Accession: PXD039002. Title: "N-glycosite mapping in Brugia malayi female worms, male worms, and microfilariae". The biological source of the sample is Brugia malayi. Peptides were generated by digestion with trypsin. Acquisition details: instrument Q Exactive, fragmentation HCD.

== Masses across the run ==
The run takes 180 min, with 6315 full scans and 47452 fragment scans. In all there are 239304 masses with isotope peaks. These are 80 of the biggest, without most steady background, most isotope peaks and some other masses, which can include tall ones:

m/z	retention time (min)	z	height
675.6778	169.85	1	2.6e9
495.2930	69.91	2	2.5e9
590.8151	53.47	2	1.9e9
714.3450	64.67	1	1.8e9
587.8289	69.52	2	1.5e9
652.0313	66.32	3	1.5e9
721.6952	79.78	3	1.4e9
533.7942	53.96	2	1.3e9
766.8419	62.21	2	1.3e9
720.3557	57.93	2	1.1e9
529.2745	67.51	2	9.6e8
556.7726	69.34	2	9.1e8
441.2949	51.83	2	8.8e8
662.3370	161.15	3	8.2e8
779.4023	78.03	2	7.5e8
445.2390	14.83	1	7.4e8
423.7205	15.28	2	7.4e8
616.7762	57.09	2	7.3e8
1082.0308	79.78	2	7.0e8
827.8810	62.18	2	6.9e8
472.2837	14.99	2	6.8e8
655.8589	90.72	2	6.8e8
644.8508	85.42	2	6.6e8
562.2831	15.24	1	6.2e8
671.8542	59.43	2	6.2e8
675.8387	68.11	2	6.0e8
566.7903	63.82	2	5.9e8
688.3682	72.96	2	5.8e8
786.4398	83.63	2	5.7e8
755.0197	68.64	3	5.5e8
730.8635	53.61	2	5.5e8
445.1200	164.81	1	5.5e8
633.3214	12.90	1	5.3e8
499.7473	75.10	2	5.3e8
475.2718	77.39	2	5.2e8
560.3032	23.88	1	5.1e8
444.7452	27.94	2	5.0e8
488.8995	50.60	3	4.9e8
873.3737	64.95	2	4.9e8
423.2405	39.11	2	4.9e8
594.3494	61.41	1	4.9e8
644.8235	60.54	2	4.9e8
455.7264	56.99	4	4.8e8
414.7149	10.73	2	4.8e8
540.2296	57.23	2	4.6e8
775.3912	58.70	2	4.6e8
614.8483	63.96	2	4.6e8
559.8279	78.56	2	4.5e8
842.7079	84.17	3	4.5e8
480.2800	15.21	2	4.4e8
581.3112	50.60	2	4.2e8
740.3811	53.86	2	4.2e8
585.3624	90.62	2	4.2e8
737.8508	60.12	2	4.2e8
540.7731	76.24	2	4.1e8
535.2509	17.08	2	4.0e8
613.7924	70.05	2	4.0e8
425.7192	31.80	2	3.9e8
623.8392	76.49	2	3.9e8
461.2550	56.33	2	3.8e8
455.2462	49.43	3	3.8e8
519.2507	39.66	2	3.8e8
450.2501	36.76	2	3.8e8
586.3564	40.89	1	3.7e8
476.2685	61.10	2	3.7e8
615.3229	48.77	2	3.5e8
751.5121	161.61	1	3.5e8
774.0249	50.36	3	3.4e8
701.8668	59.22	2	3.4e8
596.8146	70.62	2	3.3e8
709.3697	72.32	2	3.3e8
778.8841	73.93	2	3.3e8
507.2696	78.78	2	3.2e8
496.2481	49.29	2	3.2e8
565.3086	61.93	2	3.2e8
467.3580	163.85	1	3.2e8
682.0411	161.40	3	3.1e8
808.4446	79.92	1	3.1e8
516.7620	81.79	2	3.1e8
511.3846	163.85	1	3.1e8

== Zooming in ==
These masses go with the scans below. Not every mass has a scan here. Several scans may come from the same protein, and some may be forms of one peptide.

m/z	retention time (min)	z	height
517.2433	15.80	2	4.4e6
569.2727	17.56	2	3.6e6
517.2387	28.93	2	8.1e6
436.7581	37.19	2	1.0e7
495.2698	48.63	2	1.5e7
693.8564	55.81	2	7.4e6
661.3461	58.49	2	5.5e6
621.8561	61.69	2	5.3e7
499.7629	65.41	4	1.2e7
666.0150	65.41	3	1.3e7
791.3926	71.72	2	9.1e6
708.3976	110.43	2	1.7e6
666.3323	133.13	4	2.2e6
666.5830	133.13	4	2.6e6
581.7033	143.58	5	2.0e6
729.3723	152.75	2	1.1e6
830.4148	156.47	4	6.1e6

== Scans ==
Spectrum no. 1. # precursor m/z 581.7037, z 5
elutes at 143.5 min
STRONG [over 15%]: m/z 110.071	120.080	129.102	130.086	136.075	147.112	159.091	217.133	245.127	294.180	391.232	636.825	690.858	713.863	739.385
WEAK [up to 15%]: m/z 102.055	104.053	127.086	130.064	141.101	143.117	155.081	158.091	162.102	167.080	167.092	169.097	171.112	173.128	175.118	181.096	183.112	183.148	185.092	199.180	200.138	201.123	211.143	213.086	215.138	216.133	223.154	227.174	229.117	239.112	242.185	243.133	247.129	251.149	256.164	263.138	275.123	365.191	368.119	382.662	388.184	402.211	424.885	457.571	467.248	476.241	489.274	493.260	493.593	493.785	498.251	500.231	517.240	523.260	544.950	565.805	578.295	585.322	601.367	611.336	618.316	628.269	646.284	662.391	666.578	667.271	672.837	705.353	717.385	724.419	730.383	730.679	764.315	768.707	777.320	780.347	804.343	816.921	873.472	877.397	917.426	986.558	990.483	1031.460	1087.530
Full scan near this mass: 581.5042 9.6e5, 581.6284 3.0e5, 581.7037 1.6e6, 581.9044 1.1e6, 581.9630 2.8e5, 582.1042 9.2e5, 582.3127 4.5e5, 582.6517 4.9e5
Suggested sequence: IKVEDWHHINPGPPTTHDDIPIPFK selected as M+1 [strong, 90%]
Peak assignments: 147.112 y1, 294.180 y2, 391.232 y3, 601.367 y5, 690.858 y12 2+, 739.385 y13 2+, 493.260 y13 3+, 242.185 b2, 585.322 b5, 523.260 b8 2+, 636.825 b10 2+, 424.885 b10 3+, 713.863 b12 2+, 476.241 b12 3+, 730.679 b19 3+, 129.102 y1-H2O, 130.086 y1-NH3, 730.383 y13-H2O 2+, 705.353 b12-NH3 2+, 127.086 internal PG-CO, 155.081 internal PG, 183.148 internal IP-CO, 201.123 internal VE-CO, 211.143 internal IP, 217.133 internal PF-CO, 223.154 internal HI-CO, 229.117 internal VE, 239.112 internal TH, 245.127 internal PF, 247.129 internal HH-CO, 251.149 internal HI, 275.123 internal HH, 365.191 internal HIN, 368.119 internal HDD, 102.055 imm. E, 110.071 imm. H, 120.080 imm. F, 159.091 imm. W, 493.593 y13 3+ M+1

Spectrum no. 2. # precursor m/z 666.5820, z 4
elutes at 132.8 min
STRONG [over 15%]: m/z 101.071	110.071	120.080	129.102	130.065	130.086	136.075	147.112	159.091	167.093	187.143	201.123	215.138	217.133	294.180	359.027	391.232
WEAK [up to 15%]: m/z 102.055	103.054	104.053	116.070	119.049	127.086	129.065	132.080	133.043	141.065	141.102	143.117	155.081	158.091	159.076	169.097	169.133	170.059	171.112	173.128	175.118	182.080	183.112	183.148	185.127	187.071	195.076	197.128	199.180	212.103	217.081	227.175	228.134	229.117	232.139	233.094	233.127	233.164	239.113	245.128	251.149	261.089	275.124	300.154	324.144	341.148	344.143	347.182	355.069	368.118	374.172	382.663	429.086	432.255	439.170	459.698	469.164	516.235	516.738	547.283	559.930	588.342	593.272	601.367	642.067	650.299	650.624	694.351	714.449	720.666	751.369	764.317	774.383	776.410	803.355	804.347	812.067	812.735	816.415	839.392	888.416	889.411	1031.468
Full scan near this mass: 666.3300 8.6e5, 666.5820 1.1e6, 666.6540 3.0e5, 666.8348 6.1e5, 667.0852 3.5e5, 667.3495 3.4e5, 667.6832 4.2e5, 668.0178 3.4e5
Suggested sequence: VEDWHHINPGPPTTHDDIPIPFK selected as M+1 [strong, 90%]
Peak assignments: 147.112 y1, 294.180 y2, 391.232 y3, 601.367 y5, 714.449 y6, 816.415 y15 2+, 812.067 y21 3+, 229.117 b2, 344.143 b3, 804.347 b6, 1031.468 b8, 516.235 b8 2+, 593.272 b10 2+, 839.392 b22 3+, 129.102 y1-H2O, 130.086 y1-NH3, 201.123 a2, 300.154 internal PTT, 368.118 internal HDD, 439.170 internal DWH, 469.164 internal THDD, 102.055 imm. E, 110.071 imm. H, 120.080 imm. F, 159.091 imm. W, 516.738 b8 2+ M+1

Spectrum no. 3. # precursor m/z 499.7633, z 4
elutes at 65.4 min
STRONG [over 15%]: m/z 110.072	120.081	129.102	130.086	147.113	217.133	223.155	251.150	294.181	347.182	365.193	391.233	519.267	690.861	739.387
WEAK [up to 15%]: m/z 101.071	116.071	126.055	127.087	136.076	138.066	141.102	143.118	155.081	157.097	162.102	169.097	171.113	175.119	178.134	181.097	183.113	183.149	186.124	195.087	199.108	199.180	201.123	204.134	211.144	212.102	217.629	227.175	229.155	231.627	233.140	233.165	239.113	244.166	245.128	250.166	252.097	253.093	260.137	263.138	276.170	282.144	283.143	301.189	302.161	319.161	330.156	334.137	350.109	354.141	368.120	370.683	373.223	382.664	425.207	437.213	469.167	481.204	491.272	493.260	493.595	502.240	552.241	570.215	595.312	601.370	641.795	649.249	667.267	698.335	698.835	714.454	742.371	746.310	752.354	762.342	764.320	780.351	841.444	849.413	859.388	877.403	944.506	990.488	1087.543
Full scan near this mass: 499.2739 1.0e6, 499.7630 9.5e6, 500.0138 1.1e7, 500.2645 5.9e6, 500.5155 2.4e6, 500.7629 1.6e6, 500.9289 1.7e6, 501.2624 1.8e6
Suggested sequence: HINPGPPTTHDDIPIPFK [very strong, 99%]
Peak assignments: 147.113 y1, 294.181 y2, 391.233 y3, 601.370 y5, 301.189 y5 2+, 714.454 y6, 944.506 y8, 690.861 y12 2+, 739.387 y13 2+, 493.260 y13 3+, 251.150 b2, 365.193 b3, 231.627 b4 2+, 519.267 b5, 260.137 b5 2+, 641.795 b12 2+, 698.335 b13 2+, 129.102 y1-H2O, 130.086 y1-NH3, 276.170 y2-H2O, 373.223 y3-H2O, 233.140 b2-H2O, 347.182 b3-H2O, 502.240 b5-NH3, 223.155 a2, 491.272 a5, 127.087 internal PG-CO, 155.081 internal PG, 171.113 internal PT-CO, 181.097 internal PT-H2O, 183.149 internal IP-CO, 199.108 internal PT, 211.144 internal IP, 212.102 internal NP, 217.133 internal PF-CO, 239.113 internal TH, 245.128 internal PF, 253.093 internal HD, 354.141 internal THD, 368.120 internal HDD, 437.213 internal PTTH, 469.167 internal THDD, 481.204 internal HDDI, 552.241 internal PTTHD, 667.267 internal PTTHDD, 110.072 imm. H, 120.081 imm. F, 493.595 y13 3+ M+1, 698.835 b13 2+ M+1

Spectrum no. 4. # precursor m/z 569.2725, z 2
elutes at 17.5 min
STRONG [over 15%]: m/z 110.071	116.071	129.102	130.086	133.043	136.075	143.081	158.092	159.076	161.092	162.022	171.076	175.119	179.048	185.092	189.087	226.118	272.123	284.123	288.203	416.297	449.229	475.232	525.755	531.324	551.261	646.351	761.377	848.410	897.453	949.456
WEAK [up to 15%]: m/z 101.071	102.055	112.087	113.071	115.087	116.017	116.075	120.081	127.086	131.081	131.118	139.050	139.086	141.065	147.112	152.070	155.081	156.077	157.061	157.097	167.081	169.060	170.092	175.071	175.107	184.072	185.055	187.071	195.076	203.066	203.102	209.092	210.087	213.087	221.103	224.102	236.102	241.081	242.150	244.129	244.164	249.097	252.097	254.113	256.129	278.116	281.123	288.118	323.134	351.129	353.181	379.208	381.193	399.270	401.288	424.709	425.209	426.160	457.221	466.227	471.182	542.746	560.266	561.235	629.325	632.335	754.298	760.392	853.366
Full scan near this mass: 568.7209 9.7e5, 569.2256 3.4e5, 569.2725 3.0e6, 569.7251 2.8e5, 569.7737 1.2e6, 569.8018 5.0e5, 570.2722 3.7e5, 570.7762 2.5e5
Suggested sequence: STTSDDDKLR [very strong, 99%]
Peak assignments: 175.119 y1, 288.203 y2, 416.297 y3, 531.324 y4, 646.351 y5, 761.377 y6, 381.193 y6 2+, 848.410 y7, 424.709 y7 2+, 949.456 y8, 475.232 y8 2+, 525.755 y9 2+, 189.087 b2, 158.092 y1-NH3, 399.270 y3-NH3, 629.325 y5-NH3, 466.227 y8-H2O 2+, 171.076 b2-H2O, 272.123 b3-H2O, 161.092 a2, 560.266 precursor-H2O 2+, 112.087 imm. R-NH3

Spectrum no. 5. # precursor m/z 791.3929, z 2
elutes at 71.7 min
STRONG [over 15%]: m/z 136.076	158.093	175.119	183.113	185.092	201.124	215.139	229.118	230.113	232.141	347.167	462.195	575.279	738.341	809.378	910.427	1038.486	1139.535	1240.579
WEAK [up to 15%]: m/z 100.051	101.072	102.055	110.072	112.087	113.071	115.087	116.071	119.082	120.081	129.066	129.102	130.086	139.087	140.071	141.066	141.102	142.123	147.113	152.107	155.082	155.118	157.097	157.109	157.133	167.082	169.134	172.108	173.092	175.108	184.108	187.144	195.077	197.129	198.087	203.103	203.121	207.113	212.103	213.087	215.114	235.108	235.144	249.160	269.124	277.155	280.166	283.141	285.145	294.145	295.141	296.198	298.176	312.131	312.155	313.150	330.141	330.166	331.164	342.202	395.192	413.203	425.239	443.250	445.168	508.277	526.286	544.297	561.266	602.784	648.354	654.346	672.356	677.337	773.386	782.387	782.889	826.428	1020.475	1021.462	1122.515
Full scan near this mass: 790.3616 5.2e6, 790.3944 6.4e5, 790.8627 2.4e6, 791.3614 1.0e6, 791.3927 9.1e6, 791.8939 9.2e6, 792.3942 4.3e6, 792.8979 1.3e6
Suggested sequence: LDLTTQTAYLDDGR [very strong, 99%]
Peak assignments: 175.119 y1, 232.141 y2, 347.167 y3, 462.195 y4, 575.279 y5, 738.341 y6, 809.378 y7, 910.427 y8, 1038.486 y9, 1139.535 y10, 1240.579 y11, 677.337 y12 2+, 229.118 b2, 342.202 b3, 443.250 b4, 544.297 b5, 672.356 b6, 157.109 y1-H2O, 158.093 y1-NH3, 215.114 y2-NH3, 330.141 y3-NH3, 445.168 y4-NH3, 1020.475 y9-H2O, 1021.462 y9-NH3, 1122.515 y10-NH3, 561.266 y10-H2O 2+, 425.239 b4-H2O, 526.286 b5-H2O, 654.346 b6-H2O, 826.428 b8-H2O, 201.124 a2, 782.387 precursor-H2O 2+, 155.082 internal TA-H2O, 173.092 internal TA, 175.108 internal TT-CO, 185.092 internal TT-H2O, 187.144 internal LT-CO, 197.129 internal LT-H2O, 203.103 internal TT, 207.113 internal AY-CO, 212.103 internal TQ-H2O, 215.139 internal LT, 230.113 internal TQ, 235.108 internal AY, 249.160 internal YL-CO, 277.155 internal YL, 312.155 internal DLT-H2O, 313.150 internal TTQ-H2O, 330.166 internal DLT, 331.164 internal TTQ, 101.072 imm. Q, 112.087 imm. R-NH3, 136.076 imm. Y, 782.889 precursor-H2O 2+ M+1

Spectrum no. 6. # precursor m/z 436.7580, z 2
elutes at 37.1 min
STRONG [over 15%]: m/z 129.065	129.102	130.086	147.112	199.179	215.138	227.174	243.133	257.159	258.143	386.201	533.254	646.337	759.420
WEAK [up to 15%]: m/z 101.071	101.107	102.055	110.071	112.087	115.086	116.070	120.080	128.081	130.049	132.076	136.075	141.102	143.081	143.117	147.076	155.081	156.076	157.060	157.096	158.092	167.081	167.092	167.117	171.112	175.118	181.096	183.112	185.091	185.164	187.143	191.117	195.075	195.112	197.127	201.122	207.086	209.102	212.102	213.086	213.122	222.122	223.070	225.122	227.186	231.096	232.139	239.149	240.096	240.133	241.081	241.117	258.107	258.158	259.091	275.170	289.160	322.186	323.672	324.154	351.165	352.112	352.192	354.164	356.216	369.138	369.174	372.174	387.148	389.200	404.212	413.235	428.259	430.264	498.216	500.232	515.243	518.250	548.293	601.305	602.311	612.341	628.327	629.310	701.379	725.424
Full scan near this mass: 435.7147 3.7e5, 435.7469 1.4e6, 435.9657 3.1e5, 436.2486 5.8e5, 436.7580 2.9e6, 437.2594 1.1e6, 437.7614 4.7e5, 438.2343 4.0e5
Suggested sequence: LLLEEQK [very strong, 99%]
Peak assignments: 147.112 y1, 275.170 y2, 404.212 y3, 533.254 y4, 646.337 y5, 323.672 y5 2+, 759.420 y6, 227.174 b2, 129.102 y1-H2O, 130.086 y1-NH3, 257.159 y2-H2O, 258.143 y2-NH3, 386.201 y3-H2O, 515.243 y4-H2O, 628.327 y5-H2O, 629.310 y5-NH3, 199.179 a2, 215.138 internal LE-CO, 225.122 internal LE-H2O, 231.096 internal EE-CO, 240.096 internal EQ-H2O, 241.081 internal EE-H2O, 243.133 internal LE, 258.107 internal EQ, 259.091 internal EE, 354.164 internal LEE-H2O, 356.216 internal LLE, 369.138 internal EEQ-H2O, 372.174 internal LEE, 387.148 internal EEQ, 500.232 internal LEEQ, 101.071 imm. Q, 101.107 imm. K, 102.055 imm. E

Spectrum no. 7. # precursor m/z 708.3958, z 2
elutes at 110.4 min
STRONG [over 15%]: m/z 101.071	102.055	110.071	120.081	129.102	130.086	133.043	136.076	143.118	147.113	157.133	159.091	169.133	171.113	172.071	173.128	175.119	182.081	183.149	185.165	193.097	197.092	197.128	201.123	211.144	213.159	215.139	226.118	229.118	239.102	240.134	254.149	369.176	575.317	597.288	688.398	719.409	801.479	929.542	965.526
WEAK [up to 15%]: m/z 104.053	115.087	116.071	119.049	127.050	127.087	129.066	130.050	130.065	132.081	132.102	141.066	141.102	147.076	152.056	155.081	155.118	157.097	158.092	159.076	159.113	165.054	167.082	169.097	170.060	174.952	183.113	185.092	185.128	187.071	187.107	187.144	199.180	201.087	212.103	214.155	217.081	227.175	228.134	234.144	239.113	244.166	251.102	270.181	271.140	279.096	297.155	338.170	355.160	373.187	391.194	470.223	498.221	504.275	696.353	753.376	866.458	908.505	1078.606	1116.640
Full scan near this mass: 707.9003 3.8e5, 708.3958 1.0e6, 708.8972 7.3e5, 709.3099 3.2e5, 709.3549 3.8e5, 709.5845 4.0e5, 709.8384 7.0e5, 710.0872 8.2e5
Suggested sequence: ADLSVQLIALTDR selected as M+1 [strong, 90%]
Peak assignments: 175.119 y1, 391.194 y3, 504.275 y4, 575.317 y5, 688.398 y6, 801.479 y7, 929.542 y8, 187.071 b2, 158.092 y1-NH3, 373.187 y3-H2O, 369.176 b4-H2O, 597.288 b6-NH3, 159.076 a2, 101.071 imm. Q

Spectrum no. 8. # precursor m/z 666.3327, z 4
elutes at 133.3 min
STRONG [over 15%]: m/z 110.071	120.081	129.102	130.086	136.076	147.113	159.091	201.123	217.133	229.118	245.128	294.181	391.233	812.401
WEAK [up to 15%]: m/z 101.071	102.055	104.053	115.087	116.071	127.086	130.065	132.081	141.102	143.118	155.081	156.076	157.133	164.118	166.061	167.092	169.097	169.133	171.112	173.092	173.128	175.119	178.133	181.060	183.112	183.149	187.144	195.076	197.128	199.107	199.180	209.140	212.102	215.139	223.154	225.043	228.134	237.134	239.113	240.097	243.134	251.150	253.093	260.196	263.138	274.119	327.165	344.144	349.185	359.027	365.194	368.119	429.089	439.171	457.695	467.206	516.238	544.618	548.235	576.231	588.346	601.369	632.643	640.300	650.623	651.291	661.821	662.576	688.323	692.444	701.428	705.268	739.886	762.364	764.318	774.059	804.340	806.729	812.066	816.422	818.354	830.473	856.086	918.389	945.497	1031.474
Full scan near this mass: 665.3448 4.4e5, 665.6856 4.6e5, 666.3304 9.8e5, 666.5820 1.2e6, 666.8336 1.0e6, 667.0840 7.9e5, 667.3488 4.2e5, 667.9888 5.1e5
Against scan 3, the neutral mass is about 666.28 Da heavier. Shared peaks include that scan's y1, y2, y3 and y5. Shifted by that mass: scan 3's b3 to 1031.474 (b8 here).
Suggested sequence: VEDWHHINPGPPTTHDDIPIPFK [strong, 90%]
Peak assignments: 147.113 y1, 294.181 y2, 391.233 y3, 601.369 y5, 816.422 y15 2+, 544.618 y15 3+, 812.066 y21 3+, 229.118 b2, 344.144 b3, 804.340 b6, 1031.474 b8, 516.238 b8 2+, 129.102 y1-H2O, 130.086 y1-NH3, 201.123 a2, 661.821 precursor-H2O 4+, 127.086 internal PG-CO, 155.081 internal PG, 171.112 internal PT-CO, 199.107 internal PT, 212.102 internal NP, 217.133 internal PF-CO, 223.154 internal HI-CO, 228.134 internal IN, 239.113 internal TH, 245.128 internal PF, 251.150 internal HI, 253.093 internal HD, 349.185 internal PGPP, 365.194 internal HIN, 368.119 internal HDD, 439.171 internal DWH, 576.231 internal DWHH, 102.055 imm. E, 110.071 imm. H, 120.081 imm. F, 159.091 imm. W, 812.401 y21 3+ M+1

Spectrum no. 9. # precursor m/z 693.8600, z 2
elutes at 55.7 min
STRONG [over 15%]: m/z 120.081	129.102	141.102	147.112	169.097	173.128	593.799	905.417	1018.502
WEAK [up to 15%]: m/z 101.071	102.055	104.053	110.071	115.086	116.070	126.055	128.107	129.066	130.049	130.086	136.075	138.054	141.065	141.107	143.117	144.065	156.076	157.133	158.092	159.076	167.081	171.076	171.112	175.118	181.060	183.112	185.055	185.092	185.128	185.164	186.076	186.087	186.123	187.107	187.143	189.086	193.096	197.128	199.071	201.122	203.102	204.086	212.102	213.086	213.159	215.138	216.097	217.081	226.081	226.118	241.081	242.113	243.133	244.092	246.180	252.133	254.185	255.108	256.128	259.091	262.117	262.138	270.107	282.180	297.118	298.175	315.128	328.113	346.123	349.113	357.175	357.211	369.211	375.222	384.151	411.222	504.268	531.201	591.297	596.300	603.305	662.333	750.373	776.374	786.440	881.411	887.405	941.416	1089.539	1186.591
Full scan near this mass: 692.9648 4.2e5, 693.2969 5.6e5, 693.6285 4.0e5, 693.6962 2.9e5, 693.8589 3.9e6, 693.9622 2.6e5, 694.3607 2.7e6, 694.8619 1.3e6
Suggested sequence: SLPAIENASEEVK [very strong, 99%]
Peak assignments: 147.112 y1, 246.180 y2, 375.222 y3, 504.268 y4, 591.297 y5, 662.333 y6, 776.374 y7, 905.417 y8, 1018.502 y9, 1089.539 y10, 1186.591 y11, 593.799 y11 2+, 201.122 b2, 298.175 b3, 369.211 b4, 129.102 y1-H2O, 130.086 y1-NH3, 357.211 y3-H2O, 887.405 y8-H2O, 183.112 b2-H2O, 173.128 a2, 141.065 internal AS-H2O, 141.102 internal PA-CO, 157.133 internal AI-CO, 158.092 internal NA-CO, 159.076 internal AS, 169.097 internal PA, 185.128 internal AI, 186.087 internal NA, 189.086 internal SE-CO, 199.071 internal SE-H2O, 215.138 internal IE-CO, 216.097 internal EN-CO, 217.081 internal SE, 226.081 internal EN-H2O, 241.081 internal EE-H2O, 243.133 internal IE, 244.092 internal EN, 259.091 internal EE, 282.180 internal LPA, 297.118 internal ENA-H2O, 315.128 internal ENA, 328.113 internal SEE-H2O, 346.123 internal SEE, 357.175 internal IEN, 411.222 internal PAIE, 596.300 internal PAIENA, 102.055 imm. E

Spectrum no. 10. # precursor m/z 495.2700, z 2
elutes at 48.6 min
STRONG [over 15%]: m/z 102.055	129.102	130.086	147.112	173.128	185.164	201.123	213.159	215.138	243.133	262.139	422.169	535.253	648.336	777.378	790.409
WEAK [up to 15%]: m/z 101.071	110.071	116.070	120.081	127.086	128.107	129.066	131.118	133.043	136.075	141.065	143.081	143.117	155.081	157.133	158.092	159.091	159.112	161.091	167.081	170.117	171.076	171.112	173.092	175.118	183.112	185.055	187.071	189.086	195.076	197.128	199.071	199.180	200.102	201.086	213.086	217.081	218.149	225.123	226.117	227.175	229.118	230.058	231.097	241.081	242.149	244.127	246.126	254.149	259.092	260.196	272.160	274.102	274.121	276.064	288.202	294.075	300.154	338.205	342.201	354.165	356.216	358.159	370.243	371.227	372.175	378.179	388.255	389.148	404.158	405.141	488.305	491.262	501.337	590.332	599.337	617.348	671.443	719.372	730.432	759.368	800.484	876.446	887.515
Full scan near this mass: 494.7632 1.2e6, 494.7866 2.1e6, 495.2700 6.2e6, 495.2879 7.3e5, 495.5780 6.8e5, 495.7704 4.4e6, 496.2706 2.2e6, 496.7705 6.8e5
Suggested sequence: LVEIIC(cam)DK [very strong, 99%]
Peak assignments: 147.112 y1, 262.139 y2, 422.169 y3, 535.253 y4, 648.336 y5, 777.378 y6, 876.446 y7, 213.159 b2, 342.201 b3, 129.102 y1-H2O, 130.086 y1-NH3, 244.127 y2-H2O, 404.158 y3-H2O, 405.141 y3-NH3, 759.368 y6-H2O, 185.164 a2, 199.180 internal II-CO, 201.123 internal VE-CO, 215.138 internal EI-CO, 225.123 internal EI-H2O, 227.175 internal II, 229.118 internal VE, 243.133 internal EI, 246.126 internal IC(cam)-CO, 274.121 internal IC(cam), 276.064 internal C(cam)D, 338.205 internal EII-H2O, 356.216 internal EII, 389.148 internal IC(cam)D, 102.055 imm. E, 133.043 imm. C(cam)

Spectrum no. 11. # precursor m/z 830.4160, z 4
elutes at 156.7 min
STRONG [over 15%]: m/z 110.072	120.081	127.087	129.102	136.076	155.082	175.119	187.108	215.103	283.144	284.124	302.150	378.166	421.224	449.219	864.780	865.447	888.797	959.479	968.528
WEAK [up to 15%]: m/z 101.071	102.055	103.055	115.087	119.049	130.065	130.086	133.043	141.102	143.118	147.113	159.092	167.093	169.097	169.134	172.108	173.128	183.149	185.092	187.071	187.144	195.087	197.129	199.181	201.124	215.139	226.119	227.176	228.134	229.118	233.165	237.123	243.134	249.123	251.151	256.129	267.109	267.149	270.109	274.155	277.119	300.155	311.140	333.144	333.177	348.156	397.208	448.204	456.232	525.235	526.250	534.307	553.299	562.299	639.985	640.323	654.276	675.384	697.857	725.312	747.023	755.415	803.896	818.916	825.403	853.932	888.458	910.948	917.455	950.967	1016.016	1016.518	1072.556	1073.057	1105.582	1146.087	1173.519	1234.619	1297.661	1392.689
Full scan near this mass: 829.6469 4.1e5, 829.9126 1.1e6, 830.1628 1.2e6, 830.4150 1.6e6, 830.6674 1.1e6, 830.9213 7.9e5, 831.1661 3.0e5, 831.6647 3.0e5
Suggested sequence: DVYFEAPGFFILPGEIESAEHGGVSLVSGHR selected as M+2 [very strong, 99%]
Peak assignments: 175.119 y1, 456.232 y4, 755.415 y7, 968.528 y10, 1105.582 y11, 553.299 y11 2+, 1234.619 y12, 1392.689 y14, 910.948 y18 2+, 959.479 y19 2+, 639.985 y19 3+, 1016.016 y20 2+, 1072.556 y21 2+, 1146.087 y22 2+, 864.780 y25 3+, 888.458 y26 3+, 215.103 b2, 378.166 b3, 525.235 b4, 654.276 b5, 725.312 b6, 1173.519 b10, 950.967 y19-NH3 2+, 187.108 a2, 825.403 precursor-H2O 4+, 127.087 internal PG-CO, 141.102 internal AP-CO, 155.082 internal PG, 167.093 internal HG-CO, 169.097 internal AP, 173.128 internal SL-CO, 187.071 internal GE, 195.087 internal HG, 199.181 internal IL-CO, 201.124 internal SL, 215.139 internal EI-CO, 226.119 internal APG, 227.176 internal IL, 243.134 internal EI, 249.123 internal FE-CO, 267.109 internal EH, 277.119 internal FE, 283.144 internal YF-CO, 284.124 internal PGE, 300.155 internal GEI, 302.150 internal PGF, 311.140 internal YF, 348.156 internal FEA, 397.208 internal LPGE, 449.219 internal PGFF, 526.250 internal PGEIE, 562.299 internal PGFFI, 675.384 internal PGFFIL, 102.055 imm. E, 110.072 imm. H, 120.081 imm. F, 136.076 imm. Y, 640.323 y19 3+ M+1, 888.797 y26 3+ M+1, 1016.518 y20 2+ M+1, 1073.057 y21 2+ M+1

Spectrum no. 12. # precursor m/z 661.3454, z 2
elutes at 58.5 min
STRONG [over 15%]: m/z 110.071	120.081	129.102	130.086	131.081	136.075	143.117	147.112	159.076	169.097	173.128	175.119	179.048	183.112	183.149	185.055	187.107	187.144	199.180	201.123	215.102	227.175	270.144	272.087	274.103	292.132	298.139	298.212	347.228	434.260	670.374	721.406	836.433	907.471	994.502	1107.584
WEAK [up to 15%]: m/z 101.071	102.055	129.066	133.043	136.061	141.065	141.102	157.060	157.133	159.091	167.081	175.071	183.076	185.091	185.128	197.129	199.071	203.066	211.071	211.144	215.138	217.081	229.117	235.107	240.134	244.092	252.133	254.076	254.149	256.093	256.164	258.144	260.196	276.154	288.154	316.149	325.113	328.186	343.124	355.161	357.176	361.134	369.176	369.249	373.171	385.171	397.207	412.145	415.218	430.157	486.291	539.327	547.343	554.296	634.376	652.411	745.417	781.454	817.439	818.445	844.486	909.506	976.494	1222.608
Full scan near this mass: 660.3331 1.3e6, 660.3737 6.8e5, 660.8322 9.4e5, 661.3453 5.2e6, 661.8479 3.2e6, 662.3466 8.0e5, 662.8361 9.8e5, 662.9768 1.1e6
Suggested sequence: VDISADSSISSIK [very strong, 99%]
Peak assignments: 147.112 y1, 260.196 y2, 347.228 y3, 434.260 y4, 547.343 y5, 634.376 y6, 721.406 y7, 836.433 y8, 907.471 y9, 994.502 y10, 1107.584 y11, 554.296 y11 2+, 1222.608 y12, 215.102 b2, 328.186 b3, 415.218 b4, 129.102 y1-H2O, 130.086 y1-NH3, 976.494 y10-H2O, 397.207 b4-H2O, 187.107 a2, 256.093 internal SAD-H2O, 270.144 internal SSI-H2O, 274.103 internal SAD, 288.154 internal SSI, 298.139 internal DIS-H2O, 316.149 internal DIS, 361.134 internal SADS

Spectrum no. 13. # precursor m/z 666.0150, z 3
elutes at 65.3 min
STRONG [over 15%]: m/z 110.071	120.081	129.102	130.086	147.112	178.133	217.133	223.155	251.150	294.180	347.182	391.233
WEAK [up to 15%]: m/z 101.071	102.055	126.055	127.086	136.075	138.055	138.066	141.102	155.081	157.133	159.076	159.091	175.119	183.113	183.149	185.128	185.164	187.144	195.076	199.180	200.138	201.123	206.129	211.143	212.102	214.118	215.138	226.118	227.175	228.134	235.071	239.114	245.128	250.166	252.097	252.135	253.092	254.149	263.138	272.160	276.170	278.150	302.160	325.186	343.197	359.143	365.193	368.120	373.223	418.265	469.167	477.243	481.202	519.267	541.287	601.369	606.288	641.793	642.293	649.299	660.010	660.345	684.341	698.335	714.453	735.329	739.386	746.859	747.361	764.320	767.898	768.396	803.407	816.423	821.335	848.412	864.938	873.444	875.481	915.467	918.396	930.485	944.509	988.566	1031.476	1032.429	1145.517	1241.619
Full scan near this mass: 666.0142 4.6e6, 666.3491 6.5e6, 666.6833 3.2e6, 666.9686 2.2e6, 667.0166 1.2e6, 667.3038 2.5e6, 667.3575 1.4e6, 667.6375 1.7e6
Same neutral mass as scan 3, in a different charge state and at about the same time. The peaks in common include scan 3's b13 2+, y1, y2, y3, y5, y6, y8 and y13 2+.
Suggested sequence: HINPGPPTTHDDIPIPFK [very strong, 99%]
Peak assignments: 147.112 y1, 294.180 y2, 391.233 y3, 601.369 y5, 714.453 y6, 944.509 y8, 541.287 y9 2+, 739.386 y13 2+, 767.898 y14 2+, 816.423 y15 2+, 873.444 y16 2+, 251.150 b2, 365.193 b3, 519.267 b5, 915.467 b9, 641.793 b12 2+, 698.335 b13 2+, 746.859 b14 2+, 803.407 b15 2+, 129.102 y1-H2O, 130.086 y1-NH3, 276.170 y2-H2O, 373.223 y3-H2O, 864.938 y16-NH3 2+, 347.182 b3-H2O, 223.155 a2, 660.010 precursor-H2O 3+, 127.086 internal PG-CO, 155.081 internal PG, 183.149 internal IP-CO, 200.138 internal IN-CO, 211.143 internal IP, 212.102 internal NP, 217.133 internal PF-CO, 228.134 internal IN, 239.114 internal TH, 245.128 internal PF, 252.135 internal PGP, 253.092 internal HD, 325.186 internal INP, 368.120 internal HDD, 469.167 internal THDD, 481.202 internal HDDI, 110.071 imm. H, 120.081 imm. F, 642.293 b12 2+ M+1, 660.345 precursor-H2O 3+ M+1, 747.361 b14 2+ M+1, 768.396 y14 2+ M+1

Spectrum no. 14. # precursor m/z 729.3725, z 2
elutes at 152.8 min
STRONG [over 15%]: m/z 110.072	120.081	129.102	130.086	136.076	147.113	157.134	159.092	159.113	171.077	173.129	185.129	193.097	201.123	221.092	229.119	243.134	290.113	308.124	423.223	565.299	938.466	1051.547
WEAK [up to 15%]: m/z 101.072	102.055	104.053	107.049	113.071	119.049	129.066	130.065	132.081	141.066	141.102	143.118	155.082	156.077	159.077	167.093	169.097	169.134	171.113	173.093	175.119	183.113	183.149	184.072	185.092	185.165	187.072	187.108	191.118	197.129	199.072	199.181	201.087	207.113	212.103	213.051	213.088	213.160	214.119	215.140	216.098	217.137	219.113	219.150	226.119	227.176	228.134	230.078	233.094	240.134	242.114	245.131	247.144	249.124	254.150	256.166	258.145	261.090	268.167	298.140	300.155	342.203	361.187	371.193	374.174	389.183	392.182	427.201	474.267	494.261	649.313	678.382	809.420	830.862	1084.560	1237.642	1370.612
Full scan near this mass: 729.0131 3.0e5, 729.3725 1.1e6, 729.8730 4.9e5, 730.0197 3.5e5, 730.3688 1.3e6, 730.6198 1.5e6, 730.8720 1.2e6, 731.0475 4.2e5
Suggested sequence: GYSVLEMIAAFEK [very strong, 99%]
Peak assignments: 147.113 y1, 423.223 y3, 494.261 y4, 565.299 y5, 678.382 y6, 809.420 y7, 938.466 y8, 1051.547 y9, 1237.642 y11, 221.092 b2, 308.124 b3, 649.313 b6, 129.102 y1-H2O, 130.086 y1-NH3, 258.145 y2-H2O, 290.113 b3-H2O, 389.183 b4-H2O, 193.097 a2, 157.134 internal IA-CO, 159.113 internal SV-CO, 169.097 internal SV-H2O, 185.129 internal IA, 185.165 internal VL-CO, 187.108 internal SV, 191.118 internal AF-CO, 213.160 internal VL, 215.140 internal LE-CO, 217.137 internal MI-CO, 219.113 internal AF, 233.094 internal EM-CO, 243.134 internal LE, 245.131 internal MI, 256.166 internal IAA, 261.090 internal EM, 342.203 internal VLE, 374.174 internal LEM, 102.055 imm. E, 104.053 imm. M, 120.081 imm. F, 136.076 imm. Y

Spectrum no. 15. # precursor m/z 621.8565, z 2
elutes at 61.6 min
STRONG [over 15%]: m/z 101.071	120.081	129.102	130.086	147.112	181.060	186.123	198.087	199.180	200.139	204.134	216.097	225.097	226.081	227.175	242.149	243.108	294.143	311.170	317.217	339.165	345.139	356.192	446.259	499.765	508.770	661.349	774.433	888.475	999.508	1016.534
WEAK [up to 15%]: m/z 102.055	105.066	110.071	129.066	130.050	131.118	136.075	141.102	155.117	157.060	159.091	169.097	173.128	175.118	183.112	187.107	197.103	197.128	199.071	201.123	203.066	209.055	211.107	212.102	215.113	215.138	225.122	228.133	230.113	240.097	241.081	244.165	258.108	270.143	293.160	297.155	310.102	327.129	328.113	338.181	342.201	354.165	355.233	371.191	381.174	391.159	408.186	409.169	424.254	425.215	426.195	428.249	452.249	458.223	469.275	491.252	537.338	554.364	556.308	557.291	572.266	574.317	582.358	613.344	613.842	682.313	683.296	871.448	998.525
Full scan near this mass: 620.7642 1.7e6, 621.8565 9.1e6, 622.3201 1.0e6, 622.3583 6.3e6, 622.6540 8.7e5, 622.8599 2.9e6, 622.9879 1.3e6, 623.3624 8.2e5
Suggested sequence: LLQNISQELGK [very strong, 99%]
Peak assignments: 147.112 y1, 204.134 y2, 317.217 y3, 446.259 y4, 574.317 y5, 661.349 y6, 774.433 y7, 888.475 y8, 1016.534 y9, 508.770 y9 2+, 227.175 b2, 355.233 b3, 469.275 b4, 582.358 b5, 129.102 y1-H2O, 130.086 y1-NH3, 186.123 y2-H2O, 187.107 y2-NH3, 428.249 y4-H2O, 556.308 y5-H2O, 557.291 y5-NH3, 871.448 y8-NH3, 998.525 y9-H2O, 999.508 y9-NH3, 499.765 y9-H2O 2+, 452.249 b4-NH3, 199.180 a2, 554.364 a5, 613.344 precursor-NH3 2+, 173.128 internal IS-CO, 183.112 internal IS-H2O, 198.087 internal SQ-H2O, 200.139 internal NI-CO, 201.123 internal IS, 215.113 internal QN-CO, 216.097 internal SQ, 228.133 internal NI, 230.113 internal QE-CO, 240.097 internal QE-H2O, 242.149 internal LQ, 243.108 internal QN, 258.108 internal QE, 327.129 internal SQE-H2O, 345.139 internal SQE, 356.192 internal LQN, 371.191 internal QEL, 458.223 internal ISQE, 101.071 imm. Q, 102.055 imm. E, 613.842 precursor-NH3 2+ M+1

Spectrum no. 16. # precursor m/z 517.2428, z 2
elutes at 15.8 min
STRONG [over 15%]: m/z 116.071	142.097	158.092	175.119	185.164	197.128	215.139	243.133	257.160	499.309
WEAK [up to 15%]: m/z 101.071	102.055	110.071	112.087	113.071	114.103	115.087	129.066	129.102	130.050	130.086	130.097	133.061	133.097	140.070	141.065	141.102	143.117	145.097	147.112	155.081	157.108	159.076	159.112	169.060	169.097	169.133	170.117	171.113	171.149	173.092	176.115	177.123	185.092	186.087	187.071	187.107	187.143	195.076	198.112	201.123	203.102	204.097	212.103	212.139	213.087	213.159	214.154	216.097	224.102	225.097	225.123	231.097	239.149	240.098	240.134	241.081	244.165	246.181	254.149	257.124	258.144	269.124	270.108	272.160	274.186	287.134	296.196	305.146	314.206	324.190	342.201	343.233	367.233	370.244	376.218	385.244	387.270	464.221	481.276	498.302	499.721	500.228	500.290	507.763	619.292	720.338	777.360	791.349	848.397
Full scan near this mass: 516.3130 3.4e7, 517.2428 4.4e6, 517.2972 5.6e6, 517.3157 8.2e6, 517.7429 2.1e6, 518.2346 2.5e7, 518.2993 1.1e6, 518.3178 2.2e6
Suggested sequence: ANAGTEEDVK [strong, 85%]; something unlisted [very weak, 15%]
Peak assignments: 147.112 y1, 246.181 y2, 619.292 y5, 720.338 y6, 777.360 y7, 848.397 y8, 186.087 b2, 257.124 b3, 129.102 y1-H2O, 130.086 y1-NH3, 169.060 b2-NH3, 240.098 b3-NH3, 158.092 a2, 102.055 imm. E

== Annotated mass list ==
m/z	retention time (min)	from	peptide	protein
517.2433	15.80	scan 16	ANAGTEEDVK	bma-wah-1
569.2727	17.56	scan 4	STTSDDDKLR	bma-wah-1
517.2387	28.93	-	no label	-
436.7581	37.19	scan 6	LLLEEQK	Sacchrp_dh_NADP domain-containing protein (A0A5S6PE85)
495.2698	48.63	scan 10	LVEIIC(cam)DK	Bma-rab-3
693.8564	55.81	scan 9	SLPAIENASEEVK	bma-wah-1
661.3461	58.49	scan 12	VDISADSSISSIK	bma-wah-1
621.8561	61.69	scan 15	LLQNISQELGK	Sacchrp_dh_NADP domain-containing protein (A0A5S6PE85)
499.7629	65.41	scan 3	HINPGPPTTHDDIPIPFK	bma-wah-1
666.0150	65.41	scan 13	HINPGPPTTHDDIPIPFK	bma-wah-1
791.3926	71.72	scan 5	LDLTTQTAYLDDGR	bma-wah-1
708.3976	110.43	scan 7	ADLSVQLIALTDR selected as M+1	Paramyosin (Q01202)
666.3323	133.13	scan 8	VEDWHHINPGPPTTHDDIPIPFK	bma-wah-1
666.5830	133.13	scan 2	VEDWHHINPGPPTTHDDIPIPFK selected as M+1	bma-wah-1
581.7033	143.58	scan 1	IKVEDWHHINPGPPTTHDDIPIPFK selected as M+1	bma-wah-1
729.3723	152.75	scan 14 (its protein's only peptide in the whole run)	GYSVLEMIAAFEK	bma-gale-1 (rests on one peptide)
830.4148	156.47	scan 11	DVYFEAPGFFILPGEIESAEHGGVSLVSGHR selected as M+2	bma-wah-1

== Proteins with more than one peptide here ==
- Scans 1, 2, 3, 4, 5, 8, 9, 11, 12, 13 and 16: 9 peptides of BMA-WAH-1 (bma-wah-1, A0A0K0JQ16). These scans cover residues 36-45, 57-81, 176-198, 304-334, 338-351 and 368-380 of its 681 residues.
- Scans 6 and 15: 2 peptides of Sacchrp_dh_NADP domain-containing protein (A0A5S6PE85). These scans cover residues 22-28 and 47-57 of its 421 residues.